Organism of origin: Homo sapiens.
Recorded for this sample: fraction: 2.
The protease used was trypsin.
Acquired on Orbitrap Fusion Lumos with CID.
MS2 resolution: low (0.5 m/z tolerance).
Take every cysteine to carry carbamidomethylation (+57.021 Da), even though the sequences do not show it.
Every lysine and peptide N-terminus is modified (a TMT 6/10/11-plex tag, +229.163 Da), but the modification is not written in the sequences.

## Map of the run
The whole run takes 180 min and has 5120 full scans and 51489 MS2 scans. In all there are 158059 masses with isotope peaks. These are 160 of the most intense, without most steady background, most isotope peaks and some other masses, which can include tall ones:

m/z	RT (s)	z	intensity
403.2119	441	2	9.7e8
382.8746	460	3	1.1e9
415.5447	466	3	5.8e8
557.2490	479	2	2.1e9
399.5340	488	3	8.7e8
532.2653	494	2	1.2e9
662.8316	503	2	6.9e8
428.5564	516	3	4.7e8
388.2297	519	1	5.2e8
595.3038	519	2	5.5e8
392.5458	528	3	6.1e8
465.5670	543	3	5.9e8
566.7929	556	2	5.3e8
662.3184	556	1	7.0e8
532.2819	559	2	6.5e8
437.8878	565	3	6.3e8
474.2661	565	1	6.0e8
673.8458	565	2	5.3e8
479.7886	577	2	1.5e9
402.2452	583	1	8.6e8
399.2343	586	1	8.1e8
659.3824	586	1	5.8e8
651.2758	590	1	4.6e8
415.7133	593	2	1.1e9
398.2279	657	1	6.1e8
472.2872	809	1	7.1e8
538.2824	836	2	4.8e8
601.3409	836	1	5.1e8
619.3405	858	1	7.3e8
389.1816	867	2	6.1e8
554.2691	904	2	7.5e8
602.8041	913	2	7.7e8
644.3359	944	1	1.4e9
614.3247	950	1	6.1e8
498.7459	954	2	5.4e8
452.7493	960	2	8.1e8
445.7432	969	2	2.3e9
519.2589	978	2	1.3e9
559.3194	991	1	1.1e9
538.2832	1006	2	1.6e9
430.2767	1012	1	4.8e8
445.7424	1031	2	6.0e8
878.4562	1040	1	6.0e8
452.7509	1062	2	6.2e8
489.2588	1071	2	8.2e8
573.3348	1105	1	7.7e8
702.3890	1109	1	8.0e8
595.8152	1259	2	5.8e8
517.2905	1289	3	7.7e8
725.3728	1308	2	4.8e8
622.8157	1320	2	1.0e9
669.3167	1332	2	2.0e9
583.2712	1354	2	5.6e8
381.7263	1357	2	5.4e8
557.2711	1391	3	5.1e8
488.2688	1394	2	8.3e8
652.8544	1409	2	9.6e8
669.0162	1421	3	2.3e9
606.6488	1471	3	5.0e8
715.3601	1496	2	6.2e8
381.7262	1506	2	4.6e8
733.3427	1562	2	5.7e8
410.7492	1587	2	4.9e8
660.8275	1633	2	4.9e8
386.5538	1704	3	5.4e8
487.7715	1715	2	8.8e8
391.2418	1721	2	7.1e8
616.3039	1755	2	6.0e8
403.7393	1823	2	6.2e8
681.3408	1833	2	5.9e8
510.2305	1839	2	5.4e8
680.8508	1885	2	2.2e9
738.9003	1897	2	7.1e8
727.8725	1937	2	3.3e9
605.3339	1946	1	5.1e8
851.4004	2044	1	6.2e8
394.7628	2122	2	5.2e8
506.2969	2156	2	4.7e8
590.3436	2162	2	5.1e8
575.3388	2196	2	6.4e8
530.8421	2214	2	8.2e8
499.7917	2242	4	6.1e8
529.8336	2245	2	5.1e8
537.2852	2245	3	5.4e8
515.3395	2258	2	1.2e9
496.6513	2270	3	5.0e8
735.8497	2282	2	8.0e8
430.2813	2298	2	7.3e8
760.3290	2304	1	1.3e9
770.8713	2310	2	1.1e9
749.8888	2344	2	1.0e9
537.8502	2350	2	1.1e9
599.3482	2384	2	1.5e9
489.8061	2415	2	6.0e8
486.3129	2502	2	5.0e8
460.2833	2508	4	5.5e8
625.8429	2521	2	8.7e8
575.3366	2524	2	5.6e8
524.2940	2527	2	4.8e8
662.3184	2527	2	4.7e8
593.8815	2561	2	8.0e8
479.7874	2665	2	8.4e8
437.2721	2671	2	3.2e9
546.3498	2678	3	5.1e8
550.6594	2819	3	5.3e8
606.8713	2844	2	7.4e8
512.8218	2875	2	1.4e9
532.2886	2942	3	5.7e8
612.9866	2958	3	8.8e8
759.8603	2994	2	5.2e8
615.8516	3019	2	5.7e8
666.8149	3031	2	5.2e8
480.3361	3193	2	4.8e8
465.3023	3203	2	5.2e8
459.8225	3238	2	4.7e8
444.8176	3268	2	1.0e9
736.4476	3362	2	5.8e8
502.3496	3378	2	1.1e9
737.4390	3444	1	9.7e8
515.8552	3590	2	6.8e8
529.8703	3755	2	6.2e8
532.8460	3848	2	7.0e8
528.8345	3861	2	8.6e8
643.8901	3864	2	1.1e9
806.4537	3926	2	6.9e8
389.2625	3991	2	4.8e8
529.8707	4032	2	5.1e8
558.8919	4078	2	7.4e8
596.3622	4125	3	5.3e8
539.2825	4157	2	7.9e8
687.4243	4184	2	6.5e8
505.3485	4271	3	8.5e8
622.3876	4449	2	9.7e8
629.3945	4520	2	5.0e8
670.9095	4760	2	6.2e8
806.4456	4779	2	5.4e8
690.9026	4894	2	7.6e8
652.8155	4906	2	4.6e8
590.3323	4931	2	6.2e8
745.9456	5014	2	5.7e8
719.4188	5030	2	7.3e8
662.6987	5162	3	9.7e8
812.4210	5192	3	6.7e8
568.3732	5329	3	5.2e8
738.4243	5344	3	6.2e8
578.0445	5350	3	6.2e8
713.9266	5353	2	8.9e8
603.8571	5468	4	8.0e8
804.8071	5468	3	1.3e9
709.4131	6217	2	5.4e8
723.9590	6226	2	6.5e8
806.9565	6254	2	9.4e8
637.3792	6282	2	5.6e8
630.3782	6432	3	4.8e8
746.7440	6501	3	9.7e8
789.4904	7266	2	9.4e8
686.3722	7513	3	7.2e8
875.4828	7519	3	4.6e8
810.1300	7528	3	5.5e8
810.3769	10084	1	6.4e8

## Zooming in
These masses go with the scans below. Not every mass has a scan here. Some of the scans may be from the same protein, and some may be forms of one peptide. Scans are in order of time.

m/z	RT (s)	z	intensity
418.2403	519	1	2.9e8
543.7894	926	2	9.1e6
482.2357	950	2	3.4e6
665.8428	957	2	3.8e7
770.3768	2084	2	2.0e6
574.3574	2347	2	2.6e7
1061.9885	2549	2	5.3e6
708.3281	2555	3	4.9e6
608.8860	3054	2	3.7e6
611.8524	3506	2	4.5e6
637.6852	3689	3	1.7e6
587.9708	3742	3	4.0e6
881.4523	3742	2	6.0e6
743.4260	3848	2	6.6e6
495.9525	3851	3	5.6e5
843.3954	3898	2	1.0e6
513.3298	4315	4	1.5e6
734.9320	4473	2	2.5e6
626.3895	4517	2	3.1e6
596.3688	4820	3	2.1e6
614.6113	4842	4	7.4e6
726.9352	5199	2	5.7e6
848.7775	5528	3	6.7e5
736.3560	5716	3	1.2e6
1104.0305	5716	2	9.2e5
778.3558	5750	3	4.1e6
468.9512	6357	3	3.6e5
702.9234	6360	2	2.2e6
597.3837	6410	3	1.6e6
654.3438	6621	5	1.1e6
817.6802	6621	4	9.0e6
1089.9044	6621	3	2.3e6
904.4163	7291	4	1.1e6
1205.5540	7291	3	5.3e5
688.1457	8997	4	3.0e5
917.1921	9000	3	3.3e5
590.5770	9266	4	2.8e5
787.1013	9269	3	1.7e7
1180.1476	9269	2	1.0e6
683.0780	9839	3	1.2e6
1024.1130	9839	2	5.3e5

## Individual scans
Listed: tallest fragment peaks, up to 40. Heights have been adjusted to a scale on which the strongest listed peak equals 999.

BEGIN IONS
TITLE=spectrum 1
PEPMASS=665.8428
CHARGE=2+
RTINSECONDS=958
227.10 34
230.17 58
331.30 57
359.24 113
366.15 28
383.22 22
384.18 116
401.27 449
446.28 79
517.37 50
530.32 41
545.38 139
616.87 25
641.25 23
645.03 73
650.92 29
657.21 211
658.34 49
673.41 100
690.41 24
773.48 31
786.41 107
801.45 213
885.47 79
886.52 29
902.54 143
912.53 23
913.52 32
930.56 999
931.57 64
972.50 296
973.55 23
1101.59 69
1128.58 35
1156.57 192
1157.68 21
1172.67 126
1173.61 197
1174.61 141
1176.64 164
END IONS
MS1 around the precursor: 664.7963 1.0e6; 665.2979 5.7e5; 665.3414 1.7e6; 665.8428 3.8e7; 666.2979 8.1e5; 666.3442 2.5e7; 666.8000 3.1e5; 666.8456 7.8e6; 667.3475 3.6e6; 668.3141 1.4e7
Fragment matches: y3 +PER 401.27 | y4 +E 530.32 | y6 +QQ 786.41 | y7 +V 885.47 | y8 +S 972.50 | b1 +E 359.24 | b2 +S 446.28 | b3 +V 545.38 | b4 +Q 673.41 | b5 +Q 801.45 | b6 +E 930.56 | b8 +PE 1156.57 | y3-H2O 383.22 | y3-NH3 384.18 | y5-NH3 641.25 | b6-H2O 912.53 | b6-NH3 913.52 | a1 331.30 | a3 517.37 | a5 773.48 | a6 902.54 | a8 1128.58 | y7 isotope 886.52 | b6 isotope 931.57 | y8 isotope 973.55 | b8 isotope 1157.68
Rank 1: ESVQQEPER (confidence 99%)
From: Ubiquitin-conjugating enzyme E2 E2 (UBE2E2, Q96LR5)

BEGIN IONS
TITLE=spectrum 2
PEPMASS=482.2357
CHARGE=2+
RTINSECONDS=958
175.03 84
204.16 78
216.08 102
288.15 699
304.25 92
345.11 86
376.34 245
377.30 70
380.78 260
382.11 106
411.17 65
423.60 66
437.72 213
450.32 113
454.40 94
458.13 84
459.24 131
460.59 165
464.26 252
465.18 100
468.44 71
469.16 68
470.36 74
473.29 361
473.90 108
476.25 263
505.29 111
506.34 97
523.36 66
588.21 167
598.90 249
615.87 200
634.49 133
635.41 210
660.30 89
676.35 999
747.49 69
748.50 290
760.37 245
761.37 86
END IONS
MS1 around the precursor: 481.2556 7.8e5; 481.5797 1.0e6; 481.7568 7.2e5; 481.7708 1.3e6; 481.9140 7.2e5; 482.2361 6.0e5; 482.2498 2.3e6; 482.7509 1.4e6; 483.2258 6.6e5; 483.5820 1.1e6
Fragment matches: none
Rank 1: unidentified

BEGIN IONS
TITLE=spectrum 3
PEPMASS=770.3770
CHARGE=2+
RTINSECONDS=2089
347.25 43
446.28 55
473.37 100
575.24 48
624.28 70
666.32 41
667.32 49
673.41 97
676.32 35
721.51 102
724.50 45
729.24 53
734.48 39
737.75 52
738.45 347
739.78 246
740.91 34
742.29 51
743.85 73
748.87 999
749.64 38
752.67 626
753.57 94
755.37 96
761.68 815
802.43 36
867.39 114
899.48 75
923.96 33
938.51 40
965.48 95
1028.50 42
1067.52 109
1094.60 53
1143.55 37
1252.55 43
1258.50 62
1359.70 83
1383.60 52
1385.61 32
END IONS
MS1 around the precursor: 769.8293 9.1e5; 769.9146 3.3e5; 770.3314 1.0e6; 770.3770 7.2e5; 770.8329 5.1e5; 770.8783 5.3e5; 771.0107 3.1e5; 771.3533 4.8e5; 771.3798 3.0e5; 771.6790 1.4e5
Fragment matches: y4 473.37 | y6 +AE 673.41 | y7 +E 802.43 | y8 +Y 965.48 | y9 +E 1094.60 | b2 +SE 446.28 | b3 +E 575.24 | b4 +Y 738.45 | b5 +E 867.39 | b6 +A 938.51 | b7 +E 1067.52 | b9 +GQ 1252.55 | p-H2O^2 761.68
Rank 1: SEEYEAEGQLR (confidence 99%)
From: Ninein (NIN, Q8N4C6)

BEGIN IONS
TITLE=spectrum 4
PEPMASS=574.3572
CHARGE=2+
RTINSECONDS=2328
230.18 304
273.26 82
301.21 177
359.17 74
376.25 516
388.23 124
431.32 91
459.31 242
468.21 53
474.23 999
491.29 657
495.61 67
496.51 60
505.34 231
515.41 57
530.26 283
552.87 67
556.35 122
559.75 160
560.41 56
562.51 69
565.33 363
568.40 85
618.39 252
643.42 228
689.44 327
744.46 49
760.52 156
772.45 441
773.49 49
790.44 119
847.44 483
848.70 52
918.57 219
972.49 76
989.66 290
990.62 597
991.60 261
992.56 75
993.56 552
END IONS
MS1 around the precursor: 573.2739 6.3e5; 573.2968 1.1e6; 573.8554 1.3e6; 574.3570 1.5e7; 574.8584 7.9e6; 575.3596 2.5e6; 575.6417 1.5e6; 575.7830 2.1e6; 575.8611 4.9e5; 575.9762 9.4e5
Fragment matches: y1 +K 376.25 | y2 +E 505.34 | y3 +L 618.39 | y4 +A 689.44 | y5 +A 760.52 | y6 +S 847.44 | b1 +A 301.21 | b2 +S 388.23 | b3 +A 459.31 | b4 +A 530.26 | b5 +L 643.42 | b6 +E 772.45 | y1-NH3 359.17 | a1 273.26 | a3 431.32 | a6 744.46 | p-H2O^2 565.33 | b6 isotope 773.49
Rank 1: ASAALEK (confidence 98%)
From: RAB7A-interacting MON1-CCZ1 complex subunit 1 (RIMOC1, A6NDU8)

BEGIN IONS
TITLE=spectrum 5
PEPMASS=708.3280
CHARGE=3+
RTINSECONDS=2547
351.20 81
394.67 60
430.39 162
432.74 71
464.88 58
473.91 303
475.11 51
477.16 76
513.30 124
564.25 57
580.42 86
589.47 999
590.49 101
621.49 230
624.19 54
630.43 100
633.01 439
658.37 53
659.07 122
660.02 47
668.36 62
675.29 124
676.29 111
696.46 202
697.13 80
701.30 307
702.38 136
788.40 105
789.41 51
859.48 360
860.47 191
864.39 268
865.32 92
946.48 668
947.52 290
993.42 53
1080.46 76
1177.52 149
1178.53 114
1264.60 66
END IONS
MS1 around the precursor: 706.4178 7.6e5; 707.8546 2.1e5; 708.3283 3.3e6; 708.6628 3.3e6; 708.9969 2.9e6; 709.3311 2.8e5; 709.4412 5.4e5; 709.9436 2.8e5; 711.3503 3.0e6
Fragment matches: y6 701.30 | y6^2 351.20 | y7 +Y 864.39 | y7^2 432.74 | y8 +E 993.42 | y9 +S 1080.46 | y10 +P 1177.52 | y10^2 589.47 | y11 +S 1264.60 | y11^2 633.01 | y12^2 +A 668.36 | b4 675.29 | b5 +L 788.40 | b5^2 394.67 | b6 +A 859.48 | b6^2 430.39 | b7 +S 946.48 | b7^2 473.91 | b10^2 +PSE 630.43 | y10-H2O^2 580.42 | b4-NH3 658.37 | b8-H2O^2 513.30 | b10-H2O^2 621.49 | y6 isotope 702.38 | b5 isotope 789.41 | b6 isotope 860.47 | y7 isotope 865.32 | b7 isotope 947.52 | y10 isotope 1178.53
Rank 1: DSENLASPSEYPENGER (confidence 99%)
From: Nuclear pore complex protein Nup98-Nup96 (NUP98, P52948)

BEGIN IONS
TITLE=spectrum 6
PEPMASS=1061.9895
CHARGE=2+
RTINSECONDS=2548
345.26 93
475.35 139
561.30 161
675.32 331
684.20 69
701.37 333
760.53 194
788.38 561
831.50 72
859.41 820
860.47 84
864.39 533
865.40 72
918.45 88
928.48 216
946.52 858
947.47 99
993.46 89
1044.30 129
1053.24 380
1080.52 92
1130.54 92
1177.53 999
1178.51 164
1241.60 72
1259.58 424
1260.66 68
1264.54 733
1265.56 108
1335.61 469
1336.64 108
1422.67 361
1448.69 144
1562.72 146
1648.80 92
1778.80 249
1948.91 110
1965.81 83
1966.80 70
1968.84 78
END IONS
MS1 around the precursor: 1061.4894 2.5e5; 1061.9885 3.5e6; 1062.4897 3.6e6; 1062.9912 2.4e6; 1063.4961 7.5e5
The same neutral mass as scan 5, at another charge and at about the same time. The peaks in common include that scan's b6, b7, y6, y7, y8, y9, y10 and y11.
Fragment matches: y4 475.35 | y6 +PE 701.37 | y7 +Y 864.39 | y8 +E 993.46 | y9 +S 1080.52 | y10 +P 1177.53 | y11 +S 1264.54 | y12 +A 1335.61 | y13 +L 1448.69 | y14 +N 1562.72 | y16 +SE 1778.80 | b1 +D 345.26 | b3 +SE 561.30 | b4 +N 675.32 | b5 +L 788.38 | b6 +A 859.41 | b7 +S 946.52 | b9 +PS 1130.54 | b10 +E 1259.58 | b11 +Y 1422.67 | b13 +PE 1648.80 | b16 +NGE 1948.91 | y6-NH3 684.20 | b7-H2O 928.48 | b10-H2O 1241.60 | a6 831.50 | a7 918.45 | p-H2O^2 1053.24 | b6 isotope 860.47 | y7 isotope 865.40 | b7 isotope 947.47 | y10 isotope 1178.51 | b10 isotope 1260.66 | y11 isotope 1265.56 | y12 isotope 1336.64
Rank 1: DSENLASPSEYPENGER (confidence 99%)
From: Nuclear pore complex protein Nup98-Nup96 (NUP98, P52948)

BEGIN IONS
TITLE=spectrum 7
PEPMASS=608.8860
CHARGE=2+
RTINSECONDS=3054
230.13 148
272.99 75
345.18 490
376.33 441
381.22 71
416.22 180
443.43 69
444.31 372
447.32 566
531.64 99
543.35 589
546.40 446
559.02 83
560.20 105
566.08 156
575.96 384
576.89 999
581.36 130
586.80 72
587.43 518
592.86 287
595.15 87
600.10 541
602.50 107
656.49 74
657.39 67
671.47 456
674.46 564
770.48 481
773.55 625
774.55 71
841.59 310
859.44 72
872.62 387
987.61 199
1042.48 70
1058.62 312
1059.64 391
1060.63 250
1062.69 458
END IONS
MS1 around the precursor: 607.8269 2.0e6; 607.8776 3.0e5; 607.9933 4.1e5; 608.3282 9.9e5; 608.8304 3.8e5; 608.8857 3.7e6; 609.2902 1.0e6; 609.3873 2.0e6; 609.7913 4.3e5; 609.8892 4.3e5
Fragment matches: y1 +K 376.33 | y2 +A 447.32 | y3 +V 546.40 | y4 +Q 674.46 | y5 +V 773.55 | y6 +V 872.62 | b1 +D 345.18 | b2 +V 444.31 | b3 +V 543.35 | b4 +Q 671.47 | b5 +V 770.48 | b6 +A 841.59 | y4-H2O 656.49 | a2 416.22 | p-H2O^2 600.10 | y5 isotope 774.55
Rank 1: DVVQVAK (confidence 99%)
From: Sacsin (SACS, Q9NZJ4)

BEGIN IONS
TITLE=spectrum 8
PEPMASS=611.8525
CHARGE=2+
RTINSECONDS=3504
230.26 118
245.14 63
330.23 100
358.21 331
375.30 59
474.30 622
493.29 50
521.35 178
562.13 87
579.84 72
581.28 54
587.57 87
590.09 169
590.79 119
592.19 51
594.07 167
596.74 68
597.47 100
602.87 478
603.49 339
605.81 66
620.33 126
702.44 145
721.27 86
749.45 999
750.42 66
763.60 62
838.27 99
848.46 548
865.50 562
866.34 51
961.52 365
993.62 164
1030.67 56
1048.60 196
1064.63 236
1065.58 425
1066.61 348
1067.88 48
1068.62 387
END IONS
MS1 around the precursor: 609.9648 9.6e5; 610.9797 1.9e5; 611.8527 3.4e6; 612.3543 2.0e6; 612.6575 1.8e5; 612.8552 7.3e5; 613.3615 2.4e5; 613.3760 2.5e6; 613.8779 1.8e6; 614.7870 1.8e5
Fragment matches: y3 +LSR 375.30 | y4 +V 474.30 | y6 +VE 702.44 | y7 +Y 865.50 | b1 +Q 358.21 | b2 +Y 521.35 | b3 +V 620.33 | b4 +E 749.45 | b5 +V 848.46 | b6 +L 961.52 | b7 +S 1048.60 | y2-NH3 245.14 | b7-H2O 1030.67 | a1 330.23 | a2 493.29 | p-H2O^2 602.87 | b4 isotope 750.42 | y7 isotope 866.34
Rank 1: QYVEVLSR (confidence 99%)
From: Sacsin (SACS, Q9NZJ4)

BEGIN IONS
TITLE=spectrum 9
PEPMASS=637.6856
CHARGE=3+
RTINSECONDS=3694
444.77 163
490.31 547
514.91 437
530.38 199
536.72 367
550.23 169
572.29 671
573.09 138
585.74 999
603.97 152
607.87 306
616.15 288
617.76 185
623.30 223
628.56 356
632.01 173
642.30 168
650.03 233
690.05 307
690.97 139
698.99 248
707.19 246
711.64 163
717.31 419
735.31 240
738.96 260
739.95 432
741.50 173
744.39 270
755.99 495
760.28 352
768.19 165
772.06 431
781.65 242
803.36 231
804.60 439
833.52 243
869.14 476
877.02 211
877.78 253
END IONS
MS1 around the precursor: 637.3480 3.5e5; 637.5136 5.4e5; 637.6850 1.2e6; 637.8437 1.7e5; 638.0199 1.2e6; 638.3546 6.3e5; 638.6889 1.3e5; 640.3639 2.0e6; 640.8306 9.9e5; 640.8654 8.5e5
Fragment matches: y4 514.91 | y7 +QLL 869.14 | b8^2 585.74 | b9^2 +L 642.30 | b10^2 +L 698.99 | b11^2 +N 755.99 | b12^2 +P 804.60
Rank 1: GRPCTQLQLLNPER (confidence 99%)
From: Sacsin (SACS, Q9NZJ4)

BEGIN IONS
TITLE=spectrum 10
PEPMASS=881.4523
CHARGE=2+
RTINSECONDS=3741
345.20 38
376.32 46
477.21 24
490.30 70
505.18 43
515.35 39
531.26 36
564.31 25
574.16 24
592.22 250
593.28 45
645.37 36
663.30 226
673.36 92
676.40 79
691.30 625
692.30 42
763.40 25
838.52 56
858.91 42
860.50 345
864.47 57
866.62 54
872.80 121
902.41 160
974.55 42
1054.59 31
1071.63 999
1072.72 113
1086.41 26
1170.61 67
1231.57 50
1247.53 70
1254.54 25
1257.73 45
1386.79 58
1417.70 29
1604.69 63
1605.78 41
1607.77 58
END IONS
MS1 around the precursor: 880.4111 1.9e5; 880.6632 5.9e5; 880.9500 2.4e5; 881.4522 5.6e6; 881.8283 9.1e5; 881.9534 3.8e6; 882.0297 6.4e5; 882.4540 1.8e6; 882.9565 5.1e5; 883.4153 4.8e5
Fragment matches: y1 +K 376.32 | y2 +N 490.30 | y3 +W 676.40 | y4 +S 763.40 | y5 +P 860.50 | y6 +N 974.55 | y7 +P 1071.63 | y8 +V 1170.61 | y9 +S 1257.73 | y10 +C 1417.70 | b1 +D 345.20 | b2 +C 505.18 | b3 +S 592.22 | b4 +V 691.30 | b6 +PN 902.41 | b8 +PS 1086.41 | b10 +WN 1386.79 | y7-NH3 1054.59 | b3-H2O 574.16 | b4-H2O 673.36 | b9-H2O 1254.54 | a2 477.21 | a3 564.31 | a4 663.30 | b3 isotope 593.28 | b4 isotope 692.30 | y7 isotope 1072.72
Rank 1: DCSVPNPSWNK (confidence 99%)
From: Acyl-coenzyme A thioesterase THEM4 (THEM4, Q5T1C6)

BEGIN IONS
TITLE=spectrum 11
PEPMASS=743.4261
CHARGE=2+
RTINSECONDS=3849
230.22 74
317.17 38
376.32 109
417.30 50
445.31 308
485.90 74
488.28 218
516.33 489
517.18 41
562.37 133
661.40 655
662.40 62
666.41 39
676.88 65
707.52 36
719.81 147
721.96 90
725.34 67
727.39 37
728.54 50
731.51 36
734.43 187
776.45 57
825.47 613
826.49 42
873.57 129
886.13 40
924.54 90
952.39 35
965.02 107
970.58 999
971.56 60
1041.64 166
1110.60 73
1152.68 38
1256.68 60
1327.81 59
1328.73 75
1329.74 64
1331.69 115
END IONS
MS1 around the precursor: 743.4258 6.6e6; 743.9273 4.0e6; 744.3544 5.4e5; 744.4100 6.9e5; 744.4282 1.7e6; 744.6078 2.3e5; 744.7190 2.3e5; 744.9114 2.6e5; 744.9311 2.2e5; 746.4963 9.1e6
Fragment matches: y1 +K 376.32 | y2 +W 562.37 | y3 +V 661.40 | y4 +D 776.45 | y5 +P 873.57 | y6 +P 970.58 | y6^2 485.90 | y7 +A 1041.64 | b1 +S 317.17 | b2 +Q 445.31 | b3 +A 516.33 | b6 +PPD 825.47 | b7 +V 924.54 | b8 +W 1110.60 | y8-NH3 1152.68 | a2 417.30 | a3 488.28 | p-H2O^2 734.43 | b3 isotope 517.18 | y3 isotope 662.40 | b6 isotope 826.49 | y6 isotope 971.56
Rank 1: SQAPPDVWK (confidence 99%)
From: BLOC-2 complex member HPS6 (HPS6, Q86YV9)

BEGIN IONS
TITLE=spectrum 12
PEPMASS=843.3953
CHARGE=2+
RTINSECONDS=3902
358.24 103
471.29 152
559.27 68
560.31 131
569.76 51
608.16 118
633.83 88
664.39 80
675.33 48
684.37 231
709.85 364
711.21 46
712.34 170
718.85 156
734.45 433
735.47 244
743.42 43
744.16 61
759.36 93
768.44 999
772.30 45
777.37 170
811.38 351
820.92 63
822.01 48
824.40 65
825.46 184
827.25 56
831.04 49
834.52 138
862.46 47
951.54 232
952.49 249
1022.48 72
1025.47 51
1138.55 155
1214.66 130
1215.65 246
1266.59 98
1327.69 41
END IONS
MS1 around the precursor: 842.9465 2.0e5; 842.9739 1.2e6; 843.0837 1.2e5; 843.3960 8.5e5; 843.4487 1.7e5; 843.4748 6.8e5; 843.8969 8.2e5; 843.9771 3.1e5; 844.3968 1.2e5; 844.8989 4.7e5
Fragment matches: y9 862.46 | y10 +C 1022.48 | b4 664.39 | b5 +C 824.40 | b8 +GGS 1025.47 | b9 +I 1138.55 | b10 +Q 1266.59 | p-H2O^2 834.52
Rank 1: TMMACGGSIQTSVN (confidence 90%)
From: T-complex protein 1 subunit eta (CCT7, Q99832)

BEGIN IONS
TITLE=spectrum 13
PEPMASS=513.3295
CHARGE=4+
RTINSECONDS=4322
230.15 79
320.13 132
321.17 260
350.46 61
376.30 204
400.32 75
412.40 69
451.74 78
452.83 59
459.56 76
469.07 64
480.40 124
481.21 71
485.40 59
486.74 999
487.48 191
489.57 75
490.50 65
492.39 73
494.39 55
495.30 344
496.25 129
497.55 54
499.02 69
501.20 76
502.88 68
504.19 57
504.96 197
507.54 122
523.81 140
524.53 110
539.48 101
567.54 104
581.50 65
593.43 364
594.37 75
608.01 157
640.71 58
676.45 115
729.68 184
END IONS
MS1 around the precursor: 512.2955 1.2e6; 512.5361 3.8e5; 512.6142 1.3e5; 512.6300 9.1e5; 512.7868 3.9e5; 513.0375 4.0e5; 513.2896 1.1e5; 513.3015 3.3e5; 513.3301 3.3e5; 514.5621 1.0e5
Fragment matches: y1 +K 376.30 | y7^2 539.48 | b5^2 487.48 | b7^2 +IQ 608.01
Rank 1: KLDASIQHPLIK (confidence 90%)
From: Sacsin (SACS, Q9NZJ4)

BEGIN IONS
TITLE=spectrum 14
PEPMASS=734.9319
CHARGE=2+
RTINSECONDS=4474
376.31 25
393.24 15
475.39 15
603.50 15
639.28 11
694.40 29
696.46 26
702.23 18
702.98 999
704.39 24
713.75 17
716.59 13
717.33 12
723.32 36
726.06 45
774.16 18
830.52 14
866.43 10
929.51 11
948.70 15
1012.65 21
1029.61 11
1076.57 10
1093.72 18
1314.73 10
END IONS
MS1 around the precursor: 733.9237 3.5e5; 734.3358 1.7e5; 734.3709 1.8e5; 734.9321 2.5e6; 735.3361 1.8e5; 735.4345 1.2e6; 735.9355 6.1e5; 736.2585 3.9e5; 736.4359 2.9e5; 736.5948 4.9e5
Fragment matches: y1 +K 376.31 | y2 +V 475.39 | b5 866.43 | p-H2O^2 726.06
Rank 1: YM(+15.99)VNLQVK (confidence 90%)
From: Rho-related GTP-binding protein RhoD (RHOD, O00212)

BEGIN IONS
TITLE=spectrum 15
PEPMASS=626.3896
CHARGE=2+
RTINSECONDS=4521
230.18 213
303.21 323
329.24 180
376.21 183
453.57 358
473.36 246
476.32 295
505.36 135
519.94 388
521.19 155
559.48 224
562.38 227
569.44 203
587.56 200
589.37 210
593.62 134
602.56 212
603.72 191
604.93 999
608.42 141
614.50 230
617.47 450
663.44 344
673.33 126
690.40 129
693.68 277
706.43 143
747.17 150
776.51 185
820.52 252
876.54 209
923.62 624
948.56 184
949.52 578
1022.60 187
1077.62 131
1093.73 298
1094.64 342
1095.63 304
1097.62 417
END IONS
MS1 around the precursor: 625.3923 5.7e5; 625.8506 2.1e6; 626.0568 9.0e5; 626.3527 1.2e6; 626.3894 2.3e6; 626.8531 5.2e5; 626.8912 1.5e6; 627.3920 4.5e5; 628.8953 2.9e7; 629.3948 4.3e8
Fragment matches: y1 +K 376.21 | y2 +E 505.36 | y3 +G 562.38 | y4 +T 663.44 | y5 +L 776.51 | y6 +F 923.62 | b1 +V 329.24 | b2 +F 476.32 | b3 +L 589.37 | b4 +T 690.40 | b6 +GE 876.54 | p-H2O^2 617.47
Rank 1: VFLTGEK (confidence 99%)
From: Transmembrane gamma-carboxyglutamic acid protein 1 (PRRG1, O14668)

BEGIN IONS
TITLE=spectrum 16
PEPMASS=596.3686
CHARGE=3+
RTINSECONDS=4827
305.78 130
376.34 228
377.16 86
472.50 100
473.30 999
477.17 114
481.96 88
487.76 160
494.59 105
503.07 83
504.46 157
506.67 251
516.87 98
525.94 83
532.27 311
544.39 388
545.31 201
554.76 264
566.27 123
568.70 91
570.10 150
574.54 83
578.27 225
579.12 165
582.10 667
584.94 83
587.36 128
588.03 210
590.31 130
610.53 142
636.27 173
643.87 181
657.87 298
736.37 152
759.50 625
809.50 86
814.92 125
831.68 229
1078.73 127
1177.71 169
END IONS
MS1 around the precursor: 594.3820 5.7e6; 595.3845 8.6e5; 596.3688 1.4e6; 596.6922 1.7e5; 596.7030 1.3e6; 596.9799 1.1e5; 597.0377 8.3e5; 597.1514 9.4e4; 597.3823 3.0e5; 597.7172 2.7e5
Fragment matches: y1 +K 376.34 | y6 1177.71 | y8^2 +RH 736.37 | b3^2 +SRH 305.78 | y2 or b2 473.30 | b5-H2O^2 or b5-NH3^2 532.27 | y7^2 or b7^2 657.87
Rank 1: SRHKLM(+15.99)SPK (confidence 95%)
From: Protein hinderin (KIAA1328, Q86T90)

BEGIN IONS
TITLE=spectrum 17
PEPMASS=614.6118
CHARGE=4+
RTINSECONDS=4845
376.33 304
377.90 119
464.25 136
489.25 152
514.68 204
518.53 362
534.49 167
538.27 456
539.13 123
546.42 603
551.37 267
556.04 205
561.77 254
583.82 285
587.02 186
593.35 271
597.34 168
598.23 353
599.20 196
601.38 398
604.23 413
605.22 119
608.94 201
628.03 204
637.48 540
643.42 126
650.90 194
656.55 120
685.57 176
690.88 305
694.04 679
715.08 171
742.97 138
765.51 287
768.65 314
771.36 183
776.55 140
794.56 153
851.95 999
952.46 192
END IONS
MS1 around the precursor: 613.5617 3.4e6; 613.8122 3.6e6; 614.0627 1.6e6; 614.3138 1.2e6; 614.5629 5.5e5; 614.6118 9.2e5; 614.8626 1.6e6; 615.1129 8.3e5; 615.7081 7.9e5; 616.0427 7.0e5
Fragment matches: y1 +K 376.33 | y2 +I 489.25 | y3 +G 546.42 | y5^2 +HA 377.90 | y8^2 +TGD 514.68 | y11^2 +PQQ 690.88 | b5^2 538.27 | b6^2 +P 587.02 | b8^2 +QQ 715.08 | b9^2 +T 765.51 | b11^2 +GD 851.95 | b13^3 +HA 637.48 | y15^3 or b15^3 694.04
Rank 1: FLDKLPQQTGDHAGIK (confidence 99%)
From: Stimulator of interferon genes protein (STING1, Q86WV6)

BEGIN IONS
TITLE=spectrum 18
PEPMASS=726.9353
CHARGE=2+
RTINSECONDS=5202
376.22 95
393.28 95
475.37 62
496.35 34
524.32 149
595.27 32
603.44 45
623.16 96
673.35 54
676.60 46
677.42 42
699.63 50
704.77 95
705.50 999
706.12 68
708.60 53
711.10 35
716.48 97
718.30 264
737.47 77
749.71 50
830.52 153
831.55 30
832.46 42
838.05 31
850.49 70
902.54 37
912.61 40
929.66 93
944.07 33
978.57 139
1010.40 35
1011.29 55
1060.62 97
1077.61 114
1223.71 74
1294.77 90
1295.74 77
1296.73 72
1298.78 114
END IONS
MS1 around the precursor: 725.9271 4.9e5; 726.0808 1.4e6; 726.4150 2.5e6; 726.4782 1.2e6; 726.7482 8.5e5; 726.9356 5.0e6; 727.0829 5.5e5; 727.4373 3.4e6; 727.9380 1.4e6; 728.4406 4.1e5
Compared with scan 14, the neutral mass is about 15.99 Da lighter. Recurring here: scan 14's y1 and y2. Shifted by that mass: scan 14's b5 to 850.49.
Fragment matches: y1 +K 376.22 | y2 +V 475.37 | y3 +Q 603.44 | y4 +L 716.48 | y5 +N 830.52 | y6 +V 929.66 | y7 +M 1060.62 | b1 +Y 393.28 | b2 +M 524.32 | b3 +V 623.16 | b4 +N 737.47 | b5 +L 850.49 | b6 +Q 978.57 | b7 +V 1077.61 | y4-NH3 699.63 | y6-NH3 912.61 | b5-H2O 832.46 | a2 496.35 | a3 595.27 | y5 isotope 831.55
Rank 1: YMVNLQVK (confidence 99%)
From: Rho-related GTP-binding protein RhoD (RHOD, O00212)

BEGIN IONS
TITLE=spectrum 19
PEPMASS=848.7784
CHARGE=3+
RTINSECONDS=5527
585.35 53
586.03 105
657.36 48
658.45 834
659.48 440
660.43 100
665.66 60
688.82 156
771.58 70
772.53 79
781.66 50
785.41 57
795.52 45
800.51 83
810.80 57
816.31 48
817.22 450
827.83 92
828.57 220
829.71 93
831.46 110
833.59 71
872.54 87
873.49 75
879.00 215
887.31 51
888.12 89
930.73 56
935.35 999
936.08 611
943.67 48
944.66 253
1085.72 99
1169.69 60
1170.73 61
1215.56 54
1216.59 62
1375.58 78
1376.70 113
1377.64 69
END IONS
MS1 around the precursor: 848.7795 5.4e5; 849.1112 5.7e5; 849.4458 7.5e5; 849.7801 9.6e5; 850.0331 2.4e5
Fragment matches: y4 658.45 | y6 +TI 872.54 | y9 +PSL 1169.69 | y9^2 585.35 | y10^2 +C 665.66 | b9 1215.56 | b10 +C 1375.58 | y15-H2O^2 936.08 | b13-H2O^2 827.83 | b15-H2O^2 935.35 | y4 isotope 659.48
Rank 1: EAPESAQCLCPSLTIPNAK (confidence 90%)
From: Apoptosis-enhancing nuclease (AEN, Q8WTP8)

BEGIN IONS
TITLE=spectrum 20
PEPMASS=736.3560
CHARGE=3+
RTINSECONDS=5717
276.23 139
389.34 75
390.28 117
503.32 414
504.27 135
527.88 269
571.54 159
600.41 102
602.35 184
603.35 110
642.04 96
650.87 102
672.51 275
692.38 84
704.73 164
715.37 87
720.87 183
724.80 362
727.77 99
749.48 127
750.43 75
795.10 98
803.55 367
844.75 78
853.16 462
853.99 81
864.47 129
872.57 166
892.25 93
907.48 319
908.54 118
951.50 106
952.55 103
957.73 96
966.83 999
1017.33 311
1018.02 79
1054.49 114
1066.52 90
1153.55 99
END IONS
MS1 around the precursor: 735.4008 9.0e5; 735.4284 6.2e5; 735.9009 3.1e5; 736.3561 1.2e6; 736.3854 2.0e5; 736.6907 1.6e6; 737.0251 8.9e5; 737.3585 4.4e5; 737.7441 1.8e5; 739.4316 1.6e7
Fragment matches: y2 +TR 276.23 | y3 +I 389.34 | y4 +N 503.32 | y5 +V 602.35 | y6 +F 749.48 | y7 +D 864.47 | y8 +S 951.50 | y9 +D 1066.52 | y10 +S 1153.55 | y11^2 +F 650.87 | y15^2 872.57 | b4 692.38 | b5^2 +S 390.28 | b6 +Q 907.48 | b7 +F 1054.49 | b7^2 527.88 | b8^2 +S 571.54 | b10^2 +DS 672.51 | b12^2 +DF 803.55 | b13^2 +V 853.16 | b15^2 +NI 966.83 | b16^2 +T 1017.33 | y11-H2O^2 642.04 | b11-H2O^2 720.87 | y4 isotope 504.27 | y6 isotope 750.43 | b6 isotope 908.54
Rank 1: SFNNSQFSDSDFVNITR (confidence 99%)
From: Sacsin (SACS, Q9NZJ4)

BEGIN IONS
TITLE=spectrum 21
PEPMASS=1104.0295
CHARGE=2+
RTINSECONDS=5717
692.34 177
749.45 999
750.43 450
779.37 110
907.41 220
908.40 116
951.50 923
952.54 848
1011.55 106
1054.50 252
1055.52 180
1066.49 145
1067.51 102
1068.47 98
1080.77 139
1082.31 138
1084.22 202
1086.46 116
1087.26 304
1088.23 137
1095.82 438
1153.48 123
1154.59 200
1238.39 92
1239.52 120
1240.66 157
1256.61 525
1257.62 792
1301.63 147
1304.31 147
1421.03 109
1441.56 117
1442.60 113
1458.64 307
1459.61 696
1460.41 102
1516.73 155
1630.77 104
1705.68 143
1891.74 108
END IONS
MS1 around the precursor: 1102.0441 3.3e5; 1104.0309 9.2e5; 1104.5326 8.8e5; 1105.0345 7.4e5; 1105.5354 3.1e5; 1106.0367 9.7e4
Same neutral mass as scan 20, at another charge and at about the same time. Recurring here: that scan's b4, b6, b7, y6, y8, y9 and y10.
Fragment matches: y6 749.45 | y8 +SD 951.50 | y9 +D 1066.49 | y10 +S 1153.48 | b4 692.34 | b5 +S 779.37 | b6 +Q 907.41 | b7 +F 1054.50 | b9 +SD 1256.61 | b11 +SD 1458.64 | b9-NH3 1239.52 | b11-NH3 1441.56 | p-NH3^2 1095.82 | y6 isotope 750.43 | b6 isotope 908.40 | b7 isotope 1055.52 | y9 isotope 1067.51 | b11-NH3 isotope 1442.60
Rank 1: SFNNSQFSDSDFVNITR (confidence 90%)
From: Sacsin (SACS, Q9NZJ4)

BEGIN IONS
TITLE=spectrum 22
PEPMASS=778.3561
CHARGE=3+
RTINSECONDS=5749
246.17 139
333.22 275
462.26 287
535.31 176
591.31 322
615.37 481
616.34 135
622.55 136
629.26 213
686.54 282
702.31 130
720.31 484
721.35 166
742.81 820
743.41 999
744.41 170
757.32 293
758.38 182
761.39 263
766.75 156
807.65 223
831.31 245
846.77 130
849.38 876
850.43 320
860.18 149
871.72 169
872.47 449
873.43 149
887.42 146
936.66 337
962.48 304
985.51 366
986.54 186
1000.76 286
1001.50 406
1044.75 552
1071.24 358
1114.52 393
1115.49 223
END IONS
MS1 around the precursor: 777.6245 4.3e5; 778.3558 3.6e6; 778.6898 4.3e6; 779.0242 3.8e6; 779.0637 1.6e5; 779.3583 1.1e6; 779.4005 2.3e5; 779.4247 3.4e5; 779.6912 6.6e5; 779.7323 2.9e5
Fragment matches: none
Rank 1: none found

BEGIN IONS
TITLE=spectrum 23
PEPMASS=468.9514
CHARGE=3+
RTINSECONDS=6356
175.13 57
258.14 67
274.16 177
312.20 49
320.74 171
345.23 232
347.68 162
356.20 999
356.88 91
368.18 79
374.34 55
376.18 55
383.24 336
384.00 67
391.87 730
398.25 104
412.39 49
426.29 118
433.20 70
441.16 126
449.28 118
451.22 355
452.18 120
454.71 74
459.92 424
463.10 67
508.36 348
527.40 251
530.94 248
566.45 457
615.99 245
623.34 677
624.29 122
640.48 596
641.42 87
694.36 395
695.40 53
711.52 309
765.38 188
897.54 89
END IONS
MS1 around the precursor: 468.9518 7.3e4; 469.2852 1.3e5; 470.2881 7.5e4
Fragment matches: y1 +R 175.13 | y2 +V 274.16 | y3 +A 345.23 | y4 +Y 508.36 | y5 +D 623.34 | y5^2 312.20 | y6 +A 694.36 | y6^2 347.68 | y7 +A 765.38 | y7^2 383.24 | b3 +LAL 527.40 | b4 +I 640.48 | b4^2 320.74 | b5 +A 711.52 | b5^2 356.20 | b6^2 +A 391.87 | b7 +D 897.54 | b7^2 449.28 | b8^2 +Y 530.94 | b9^2 +A 566.45 | b10^2 +V 615.99 | y7-H2O^2 374.34 | p-H2O^3 463.10 | y5 isotope 624.29 | b4 isotope 641.42 | y6 isotope 695.40
Rank 1: LALIAADYAVR (confidence 99%)
From: Sacsin (SACS, Q9NZJ4)

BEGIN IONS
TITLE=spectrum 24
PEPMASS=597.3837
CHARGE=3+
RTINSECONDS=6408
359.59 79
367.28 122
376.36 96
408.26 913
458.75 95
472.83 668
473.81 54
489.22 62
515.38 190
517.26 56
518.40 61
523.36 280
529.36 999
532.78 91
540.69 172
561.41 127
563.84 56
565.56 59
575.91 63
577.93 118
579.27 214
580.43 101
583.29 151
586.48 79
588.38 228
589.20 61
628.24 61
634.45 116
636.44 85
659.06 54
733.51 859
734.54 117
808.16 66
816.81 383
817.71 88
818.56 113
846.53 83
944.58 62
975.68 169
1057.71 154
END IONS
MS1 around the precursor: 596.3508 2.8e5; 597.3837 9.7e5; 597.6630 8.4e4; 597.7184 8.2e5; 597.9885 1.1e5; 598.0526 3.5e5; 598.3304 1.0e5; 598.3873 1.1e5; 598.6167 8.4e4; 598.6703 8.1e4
Fragment matches: y1 +K 376.36 | y2 +F 523.36 | y3 +I 636.44 | y4 +P 733.51 | y4^2 367.28 | y5 +L 846.53 | y6 +E 975.68 | b3^2 +KLD 408.26 | b4 +E 944.58 | b4^2 472.83 | b5 +L 1057.71 | b5^2 529.36 | b6^2 +P 577.93 | b7^2 +I 634.45 | y4 isotope 734.54
Rank 1: KLDELPIFK (confidence 99%)
From: Histone-lysine N-methyltransferase SETD2 (SETD2, Q9BYW2)

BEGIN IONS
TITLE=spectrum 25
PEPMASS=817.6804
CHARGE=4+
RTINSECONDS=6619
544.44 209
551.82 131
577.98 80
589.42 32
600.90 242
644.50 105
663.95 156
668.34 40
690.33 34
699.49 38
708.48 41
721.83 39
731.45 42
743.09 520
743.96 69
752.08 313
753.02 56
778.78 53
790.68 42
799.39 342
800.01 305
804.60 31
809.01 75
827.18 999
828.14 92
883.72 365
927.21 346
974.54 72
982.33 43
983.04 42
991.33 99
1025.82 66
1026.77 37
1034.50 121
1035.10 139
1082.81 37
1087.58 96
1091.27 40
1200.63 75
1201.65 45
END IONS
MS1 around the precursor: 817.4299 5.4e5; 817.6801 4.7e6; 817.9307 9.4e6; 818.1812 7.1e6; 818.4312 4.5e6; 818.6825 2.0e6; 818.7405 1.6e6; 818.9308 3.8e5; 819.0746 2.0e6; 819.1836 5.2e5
Fragment matches: y3 +YEK 668.34 | y5^2 +EK 577.98 | y7^2 +GD 663.95 | y10^2 +PND 827.18 | y11^2 +L 883.72 | y12^2 +S 927.21 | y14^2 +SQ 1034.50 | y15^2 +L 1091.27 | b5 731.45 | b7 +DQ 974.54 | b8 +L 1087.58 | b8^2 544.44 | b9 +L 1200.63 | b9^2 600.90 | b10^2 +S 644.50 | b11^2 +Q 708.48 | b12^2 +S 752.08 | b11-H2O^2 699.49 | b12-H2O^2 743.09 | b13-H2O^2 799.39 | y13^2 or b17-H2O^2 991.33 | b9 isotope 1201.65
Rank 1: EGIAMDQLLSQSLPNDGDEKYEK (confidence 99%)
From: Programmed cell death protein 2-like (PDCD2L, Q9BRP1)

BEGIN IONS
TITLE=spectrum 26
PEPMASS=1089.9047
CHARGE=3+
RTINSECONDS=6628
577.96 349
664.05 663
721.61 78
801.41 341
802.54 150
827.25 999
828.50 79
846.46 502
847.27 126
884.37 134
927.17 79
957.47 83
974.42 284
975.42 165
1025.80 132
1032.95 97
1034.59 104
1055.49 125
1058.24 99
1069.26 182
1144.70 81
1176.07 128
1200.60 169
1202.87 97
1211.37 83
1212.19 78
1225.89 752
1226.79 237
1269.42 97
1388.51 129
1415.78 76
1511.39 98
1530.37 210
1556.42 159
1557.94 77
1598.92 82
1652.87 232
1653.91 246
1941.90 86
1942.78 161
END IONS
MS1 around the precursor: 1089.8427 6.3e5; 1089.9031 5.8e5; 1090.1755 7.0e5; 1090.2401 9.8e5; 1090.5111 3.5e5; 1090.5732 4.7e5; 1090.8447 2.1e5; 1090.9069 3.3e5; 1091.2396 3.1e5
Same neutral mass as scan 25, at another charge and at about the same time. Recurring here: that scan's b7, b9, y5^2, y7^2, y10^2, y12^2 and y14^2.
Fragment matches: y4 1025.80 | y5^2 +E 577.96 | y7^2 +GD 664.05 | y8^2 +D 721.61 | y10 +PN 1652.87 | y10^2 827.25 | y12^2 +SL 927.17 | y14^2 +SQ 1034.59 | y18^2 1269.42 | b6 846.46 | b7 +Q 974.42 | b9 +LL 1200.60 | b11 +SQ 1415.78 | b16 1941.90 | y17-H2O^2 1202.87 | b7-NH3 957.47 | b6 isotope 847.27 | b7 isotope 975.42 | y10 isotope 1653.91
Rank 1: EGIAMDQLLSQSLPNDGDEKYEK (confidence 90%)
From: Programmed cell death protein 2-like (PDCD2L, Q9BRP1)

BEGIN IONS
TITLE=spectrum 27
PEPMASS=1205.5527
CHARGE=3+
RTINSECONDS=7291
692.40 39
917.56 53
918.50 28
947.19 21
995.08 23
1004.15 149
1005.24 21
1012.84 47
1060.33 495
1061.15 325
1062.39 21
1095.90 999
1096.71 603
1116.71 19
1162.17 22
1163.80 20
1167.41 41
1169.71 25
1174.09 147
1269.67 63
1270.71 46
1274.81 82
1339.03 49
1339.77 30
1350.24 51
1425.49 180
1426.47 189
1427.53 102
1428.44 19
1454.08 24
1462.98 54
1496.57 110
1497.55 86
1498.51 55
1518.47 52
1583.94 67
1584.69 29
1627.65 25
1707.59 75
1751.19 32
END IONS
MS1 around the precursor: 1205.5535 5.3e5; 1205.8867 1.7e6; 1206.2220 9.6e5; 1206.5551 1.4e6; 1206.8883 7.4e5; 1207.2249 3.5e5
Fragment matches: y12 1425.49 | y13 +A 1496.57 | b4 692.40 | b6 +PQ 917.56 | b10 1269.67 | b15^2 947.19 | b17^2 +LL 1060.33 | b18^2 +A 1095.90 | b6 isotope 918.50 | b10 isotope 1270.71 | y12 isotope 1426.47 | y13 isotope 1497.55
Rank 1: VDTFPQPLAAPQCHTLLAPEMEDNEMSCSP (confidence 90%)
From: tRNA (cytidine(32)/guanosine(34)-2'-O)-methyltransferase (FTSJ1, Q9UET6)

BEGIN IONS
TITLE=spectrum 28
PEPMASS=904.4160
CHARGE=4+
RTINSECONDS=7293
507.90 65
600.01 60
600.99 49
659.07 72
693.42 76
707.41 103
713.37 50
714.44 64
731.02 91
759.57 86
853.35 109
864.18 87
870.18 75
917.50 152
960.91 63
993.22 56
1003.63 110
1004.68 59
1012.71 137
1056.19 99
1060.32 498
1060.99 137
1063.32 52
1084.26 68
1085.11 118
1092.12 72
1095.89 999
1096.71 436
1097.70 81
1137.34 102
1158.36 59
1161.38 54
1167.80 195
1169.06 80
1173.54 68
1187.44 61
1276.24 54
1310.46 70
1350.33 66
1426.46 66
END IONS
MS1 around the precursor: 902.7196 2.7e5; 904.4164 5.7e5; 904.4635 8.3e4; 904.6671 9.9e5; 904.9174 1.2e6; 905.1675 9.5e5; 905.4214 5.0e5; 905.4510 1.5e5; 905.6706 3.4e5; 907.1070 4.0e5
The same neutral mass as scan 27, in a different charge state and at about the same time. Recurring here: that scan's b6, b17^2 and b18^2.
Fragment matches: y18^2 1060.99 | y20^2 +PQ 1173.54 | b6 917.50 | b16^2 1003.63 | b17^2 +L 1060.32 | b18^2 +A 1095.89 | y11-H2O 1310.46
Rank 1: VDTFPQPLAAPQCHTLLAPEMEDNEMSCSP (confidence 60%)
From: tRNA (cytidine(32)/guanosine(34)-2'-O)-methyltransferase (FTSJ1, Q9UET6), if the peptide is right

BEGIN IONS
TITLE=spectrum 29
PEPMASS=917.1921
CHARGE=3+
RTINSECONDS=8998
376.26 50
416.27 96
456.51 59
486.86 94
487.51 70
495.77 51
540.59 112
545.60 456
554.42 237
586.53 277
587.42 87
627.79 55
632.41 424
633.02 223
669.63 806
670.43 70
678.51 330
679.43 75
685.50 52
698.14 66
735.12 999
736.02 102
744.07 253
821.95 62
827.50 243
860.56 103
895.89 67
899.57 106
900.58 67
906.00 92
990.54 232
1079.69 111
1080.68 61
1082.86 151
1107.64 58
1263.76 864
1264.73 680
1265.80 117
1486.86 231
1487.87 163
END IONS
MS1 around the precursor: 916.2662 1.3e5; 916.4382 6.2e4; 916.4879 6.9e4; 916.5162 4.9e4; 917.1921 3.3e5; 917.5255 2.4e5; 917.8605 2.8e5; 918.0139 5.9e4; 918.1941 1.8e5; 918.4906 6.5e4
Fragment matches: y1 +K 376.26 | y3 +PL 586.53 | y4 +V 685.50 | y6^2 +PE 456.51 | y8 +PA 1079.69 | y8^2 540.59 | y10 +PS 1263.76 | y10^2 632.41 | y11^2 +M 698.14 | y13^2 +FT 821.95 | b2 +SV 416.27 | b9 1107.64 | b9^2 554.42 | b10^2 +F 627.79 | b11^2 +T 678.51 | b12 +M 1486.86 | b12^2 744.07 | b19^2 1082.86 | y15-H2O^2 906.00 | b8-H2O 990.54 | b11-H2O^2 669.63 | b12-H2O^2 735.12 | y3 isotope 587.42 | y8 isotope 1080.68 | y10 isotope 1264.73 | b12 isotope 1487.87
Rank 1: SVPPPLTSVFTMPSPAPEVPLK (confidence 90%)
From: Nuclear pore complex protein Nup98-Nup96 (NUP98, P52948)

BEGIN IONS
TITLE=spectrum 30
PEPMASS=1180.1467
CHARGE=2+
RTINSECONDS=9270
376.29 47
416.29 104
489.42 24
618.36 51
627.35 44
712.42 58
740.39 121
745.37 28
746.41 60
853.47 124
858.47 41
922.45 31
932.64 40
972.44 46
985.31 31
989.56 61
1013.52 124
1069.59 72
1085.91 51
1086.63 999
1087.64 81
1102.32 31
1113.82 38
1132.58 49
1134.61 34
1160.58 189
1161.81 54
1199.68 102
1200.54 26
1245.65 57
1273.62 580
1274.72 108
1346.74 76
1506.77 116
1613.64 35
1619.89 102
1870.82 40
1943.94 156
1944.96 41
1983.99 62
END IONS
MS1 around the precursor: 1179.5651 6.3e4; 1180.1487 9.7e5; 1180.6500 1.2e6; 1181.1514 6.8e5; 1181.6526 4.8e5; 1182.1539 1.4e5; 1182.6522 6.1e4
Fragment matches: y1 +K 376.29 | y2 +I 489.42 | y3 +E 618.36 | y4 +Q 746.41 | y5 +W 932.64 | y6 +G 989.56 | y7 +P 1086.63 | y8 +L 1199.68 | y9 +F 1346.74 | y10 +C 1506.77 | y11 +L 1619.89 | y15 1943.94 | b2 +GE 416.29 | b5 +PGG 627.35 | b6 +I 740.39 | b7 +L 853.47 | b8 +C 1013.52 | b9 +F 1160.58 | b10 +L 1273.62 | b15 1870.82 | b16 +I 1983.99 | y7-NH3 1069.59 | a6 712.42 | a9 1132.58 | a10 1245.65 | y7 isotope 1087.64 | y8 isotope 1200.54 | b10 isotope 1274.72 | y15 isotope 1944.96
Rank 1: GEPGGILCFLPGWQEIK (confidence 99%)
From: ATP-dependent RNA helicase DHX30 (DHX30, Q7L2E3)

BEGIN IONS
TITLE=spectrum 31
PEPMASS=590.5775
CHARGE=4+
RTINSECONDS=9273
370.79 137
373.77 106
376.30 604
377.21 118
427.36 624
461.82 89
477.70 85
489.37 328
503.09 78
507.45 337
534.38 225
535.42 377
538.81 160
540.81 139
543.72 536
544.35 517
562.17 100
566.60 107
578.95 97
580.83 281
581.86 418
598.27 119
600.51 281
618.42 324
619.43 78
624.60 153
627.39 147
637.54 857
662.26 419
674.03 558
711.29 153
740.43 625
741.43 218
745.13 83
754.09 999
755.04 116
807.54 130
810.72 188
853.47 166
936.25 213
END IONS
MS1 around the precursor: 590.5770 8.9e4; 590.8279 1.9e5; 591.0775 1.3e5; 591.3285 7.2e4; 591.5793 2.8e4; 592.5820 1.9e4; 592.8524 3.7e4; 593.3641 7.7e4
Same neutral mass as scan 30, in a different charge state and at about the same time. Shared peaks include scan 30's b5, b6, b7, y1, y2 and y3.
Fragment matches: y1 +K 376.30 | y2 +I 489.37 | y3 +E 618.42 | y4^2 +Q 373.77 | y8^2 600.51 | y9^2 +F 674.03 | y10^2 +C 754.09 | y11^2 +L 810.72 | b5 627.39 | b6 +I 740.43 | b7 +L 853.47 | b8^2 +C 507.45 | b9^2 +F 580.83 | b10^2 +L 637.54 | b13^2 +PGW 807.54 | b15^2 +QE 936.25 | y1 isotope 377.21 | y3 isotope 619.43 | b6 isotope 741.43
Rank 1: GEPGGILCFLPGWQEIK (confidence 99%)
From: ATP-dependent RNA helicase DHX30 (DHX30, Q7L2E3)

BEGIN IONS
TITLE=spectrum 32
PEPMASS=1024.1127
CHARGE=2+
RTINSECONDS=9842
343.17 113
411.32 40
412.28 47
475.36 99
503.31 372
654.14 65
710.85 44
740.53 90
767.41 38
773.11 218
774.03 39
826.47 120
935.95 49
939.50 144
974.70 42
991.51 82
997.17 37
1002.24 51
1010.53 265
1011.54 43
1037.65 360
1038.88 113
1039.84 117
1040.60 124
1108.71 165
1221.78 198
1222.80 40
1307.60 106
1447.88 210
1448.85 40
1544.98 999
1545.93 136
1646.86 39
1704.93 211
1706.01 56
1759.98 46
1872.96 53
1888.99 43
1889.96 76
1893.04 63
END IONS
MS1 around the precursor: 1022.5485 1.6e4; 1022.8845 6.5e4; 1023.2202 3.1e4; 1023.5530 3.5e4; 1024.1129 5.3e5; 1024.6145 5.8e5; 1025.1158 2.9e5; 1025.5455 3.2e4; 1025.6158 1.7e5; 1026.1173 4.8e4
Fragment matches: y6 740.53 | y9 +PAE 1037.65 | y10 +A 1108.71 | y11 +L 1221.78 | y13 +PE 1447.88 | y14 +P 1544.98 | y14^2 773.11 | y15 +C 1704.93 | b1 +L 343.17 | b2 +C 503.31 | b5 +PPE 826.47 | b6 +L 939.50 | b7 +A 1010.53 | b10 +PAE 1307.60 | b13 +LLL 1646.86 | b14 +L 1759.98 | b15 +L 1872.96 | a2 475.36 | b7 isotope 1011.54 | y11 isotope 1222.80 | y13 isotope 1448.85 | y14 isotope 1545.93 | y15 isotope 1706.01
Rank 1: LCPPELAPAELLLLLR (confidence 99%)
From: BLOC-2 complex member HPS6 (HPS6, Q86YV9)

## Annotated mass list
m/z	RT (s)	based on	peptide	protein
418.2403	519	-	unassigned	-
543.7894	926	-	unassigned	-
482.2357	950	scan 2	unassigned	-
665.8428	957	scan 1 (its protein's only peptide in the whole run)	ESVQQEPER	UBE2E2 (rests on one peptide)
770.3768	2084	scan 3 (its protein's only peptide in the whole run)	SEEYEAEGQLR	NIN (rests on one peptide)
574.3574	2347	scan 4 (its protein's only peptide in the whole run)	ASAALEK	RIMOC1 (rests on one peptide)
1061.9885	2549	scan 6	DSENLASPSEYPENGER	NUP98
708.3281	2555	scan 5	DSENLASPSEYPENGER	NUP98
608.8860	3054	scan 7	DVVQVAK	SACS
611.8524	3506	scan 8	QYVEVLSR	SACS
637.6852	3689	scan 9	GRPCTQLQLLNPER	SACS
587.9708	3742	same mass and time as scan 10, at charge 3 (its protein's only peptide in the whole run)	DCSVPNPSWNK	THEM4 (rests on one peptide)
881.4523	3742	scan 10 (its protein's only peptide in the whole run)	DCSVPNPSWNK	THEM4 (rests on one peptide)
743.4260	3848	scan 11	SQAPPDVWK	HPS6
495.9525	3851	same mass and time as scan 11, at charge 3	SQAPPDVWK	HPS6
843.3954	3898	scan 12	TMMACGGSIQTSVN	CCT7
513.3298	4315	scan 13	KLDASIQHPLIK	SACS
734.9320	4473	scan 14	YM(+15.99)VNLQVK	RHOD
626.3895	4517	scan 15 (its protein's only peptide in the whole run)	VFLTGEK	PRRG1 (rests on one peptide)
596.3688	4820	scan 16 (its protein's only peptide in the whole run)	SRHKLM(+15.99)SPK	KIAA1328 (rests on one peptide)
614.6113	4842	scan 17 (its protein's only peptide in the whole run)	FLDKLPQQTGDHAGIK	STING1 (rests on one peptide)
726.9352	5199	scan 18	YMVNLQVK	RHOD
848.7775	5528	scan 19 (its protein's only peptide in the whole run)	EAPESAQCLCPSLTIPNAK	AEN (rests on one peptide)
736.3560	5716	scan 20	SFNNSQFSDSDFVNITR	SACS
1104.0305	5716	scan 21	SFNNSQFSDSDFVNITR	SACS
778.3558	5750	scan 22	unassigned	-
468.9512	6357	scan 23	LALIAADYAVR	SACS
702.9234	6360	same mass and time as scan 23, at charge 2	LALIAADYAVR	SACS
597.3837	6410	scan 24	KLDELPIFK	SETD2
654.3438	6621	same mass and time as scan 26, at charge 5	EGIAMDQLLSQSLPNDGDEKYEK	PDCD2L
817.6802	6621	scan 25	EGIAMDQLLSQSLPNDGDEKYEK	PDCD2L
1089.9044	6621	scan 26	EGIAMDQLLSQSLPNDGDEKYEK	PDCD2L
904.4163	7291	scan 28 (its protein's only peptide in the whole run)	VDTFPQPLAAPQCHTLLAPEMEDNEMSCSP (uncertain)	FTSJ1, if the peptide is right (rests on one peptide)
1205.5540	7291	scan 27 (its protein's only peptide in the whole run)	VDTFPQPLAAPQCHTLLAPEMEDNEMSCSP	FTSJ1 (rests on one peptide)
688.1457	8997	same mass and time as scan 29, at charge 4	SVPPPLTSVFTMPSPAPEVPLK	NUP98
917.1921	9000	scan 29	SVPPPLTSVFTMPSPAPEVPLK	NUP98
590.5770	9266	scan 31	GEPGGILCFLPGWQEIK	DHX30
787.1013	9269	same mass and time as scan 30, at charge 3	GEPGGILCFLPGWQEIK	DHX30
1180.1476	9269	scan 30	GEPGGILCFLPGWQEIK	DHX30
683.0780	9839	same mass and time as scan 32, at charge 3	LCPPELAPAELLLLLR	HPS6
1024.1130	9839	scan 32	LCPPELAPAELLLLLR	HPS6

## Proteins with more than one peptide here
- Scans 5, 6 and 29: 2 peptides of Nuclear pore complex protein Nup98-Nup96 (NUP98, P52948). These scans cover residues 617-633 and 1086-1107 of its 1817 residues.
- Scans 7, 8, 9, 13, 20, 21 and 23: 6 peptides of Sacsin (SACS, Q9NZJ4). These scans cover residues 729-742, 854-865, 1102-1108, 1524-1540, 3852-3859 and 4483-4493 of its 4579 residues.
- Scans 11 and 32: 2 peptides of BLOC-2 complex member HPS6 (HPS6, Q86YV9). These scans cover residues 537-545 and 694-709 of its 775 residues.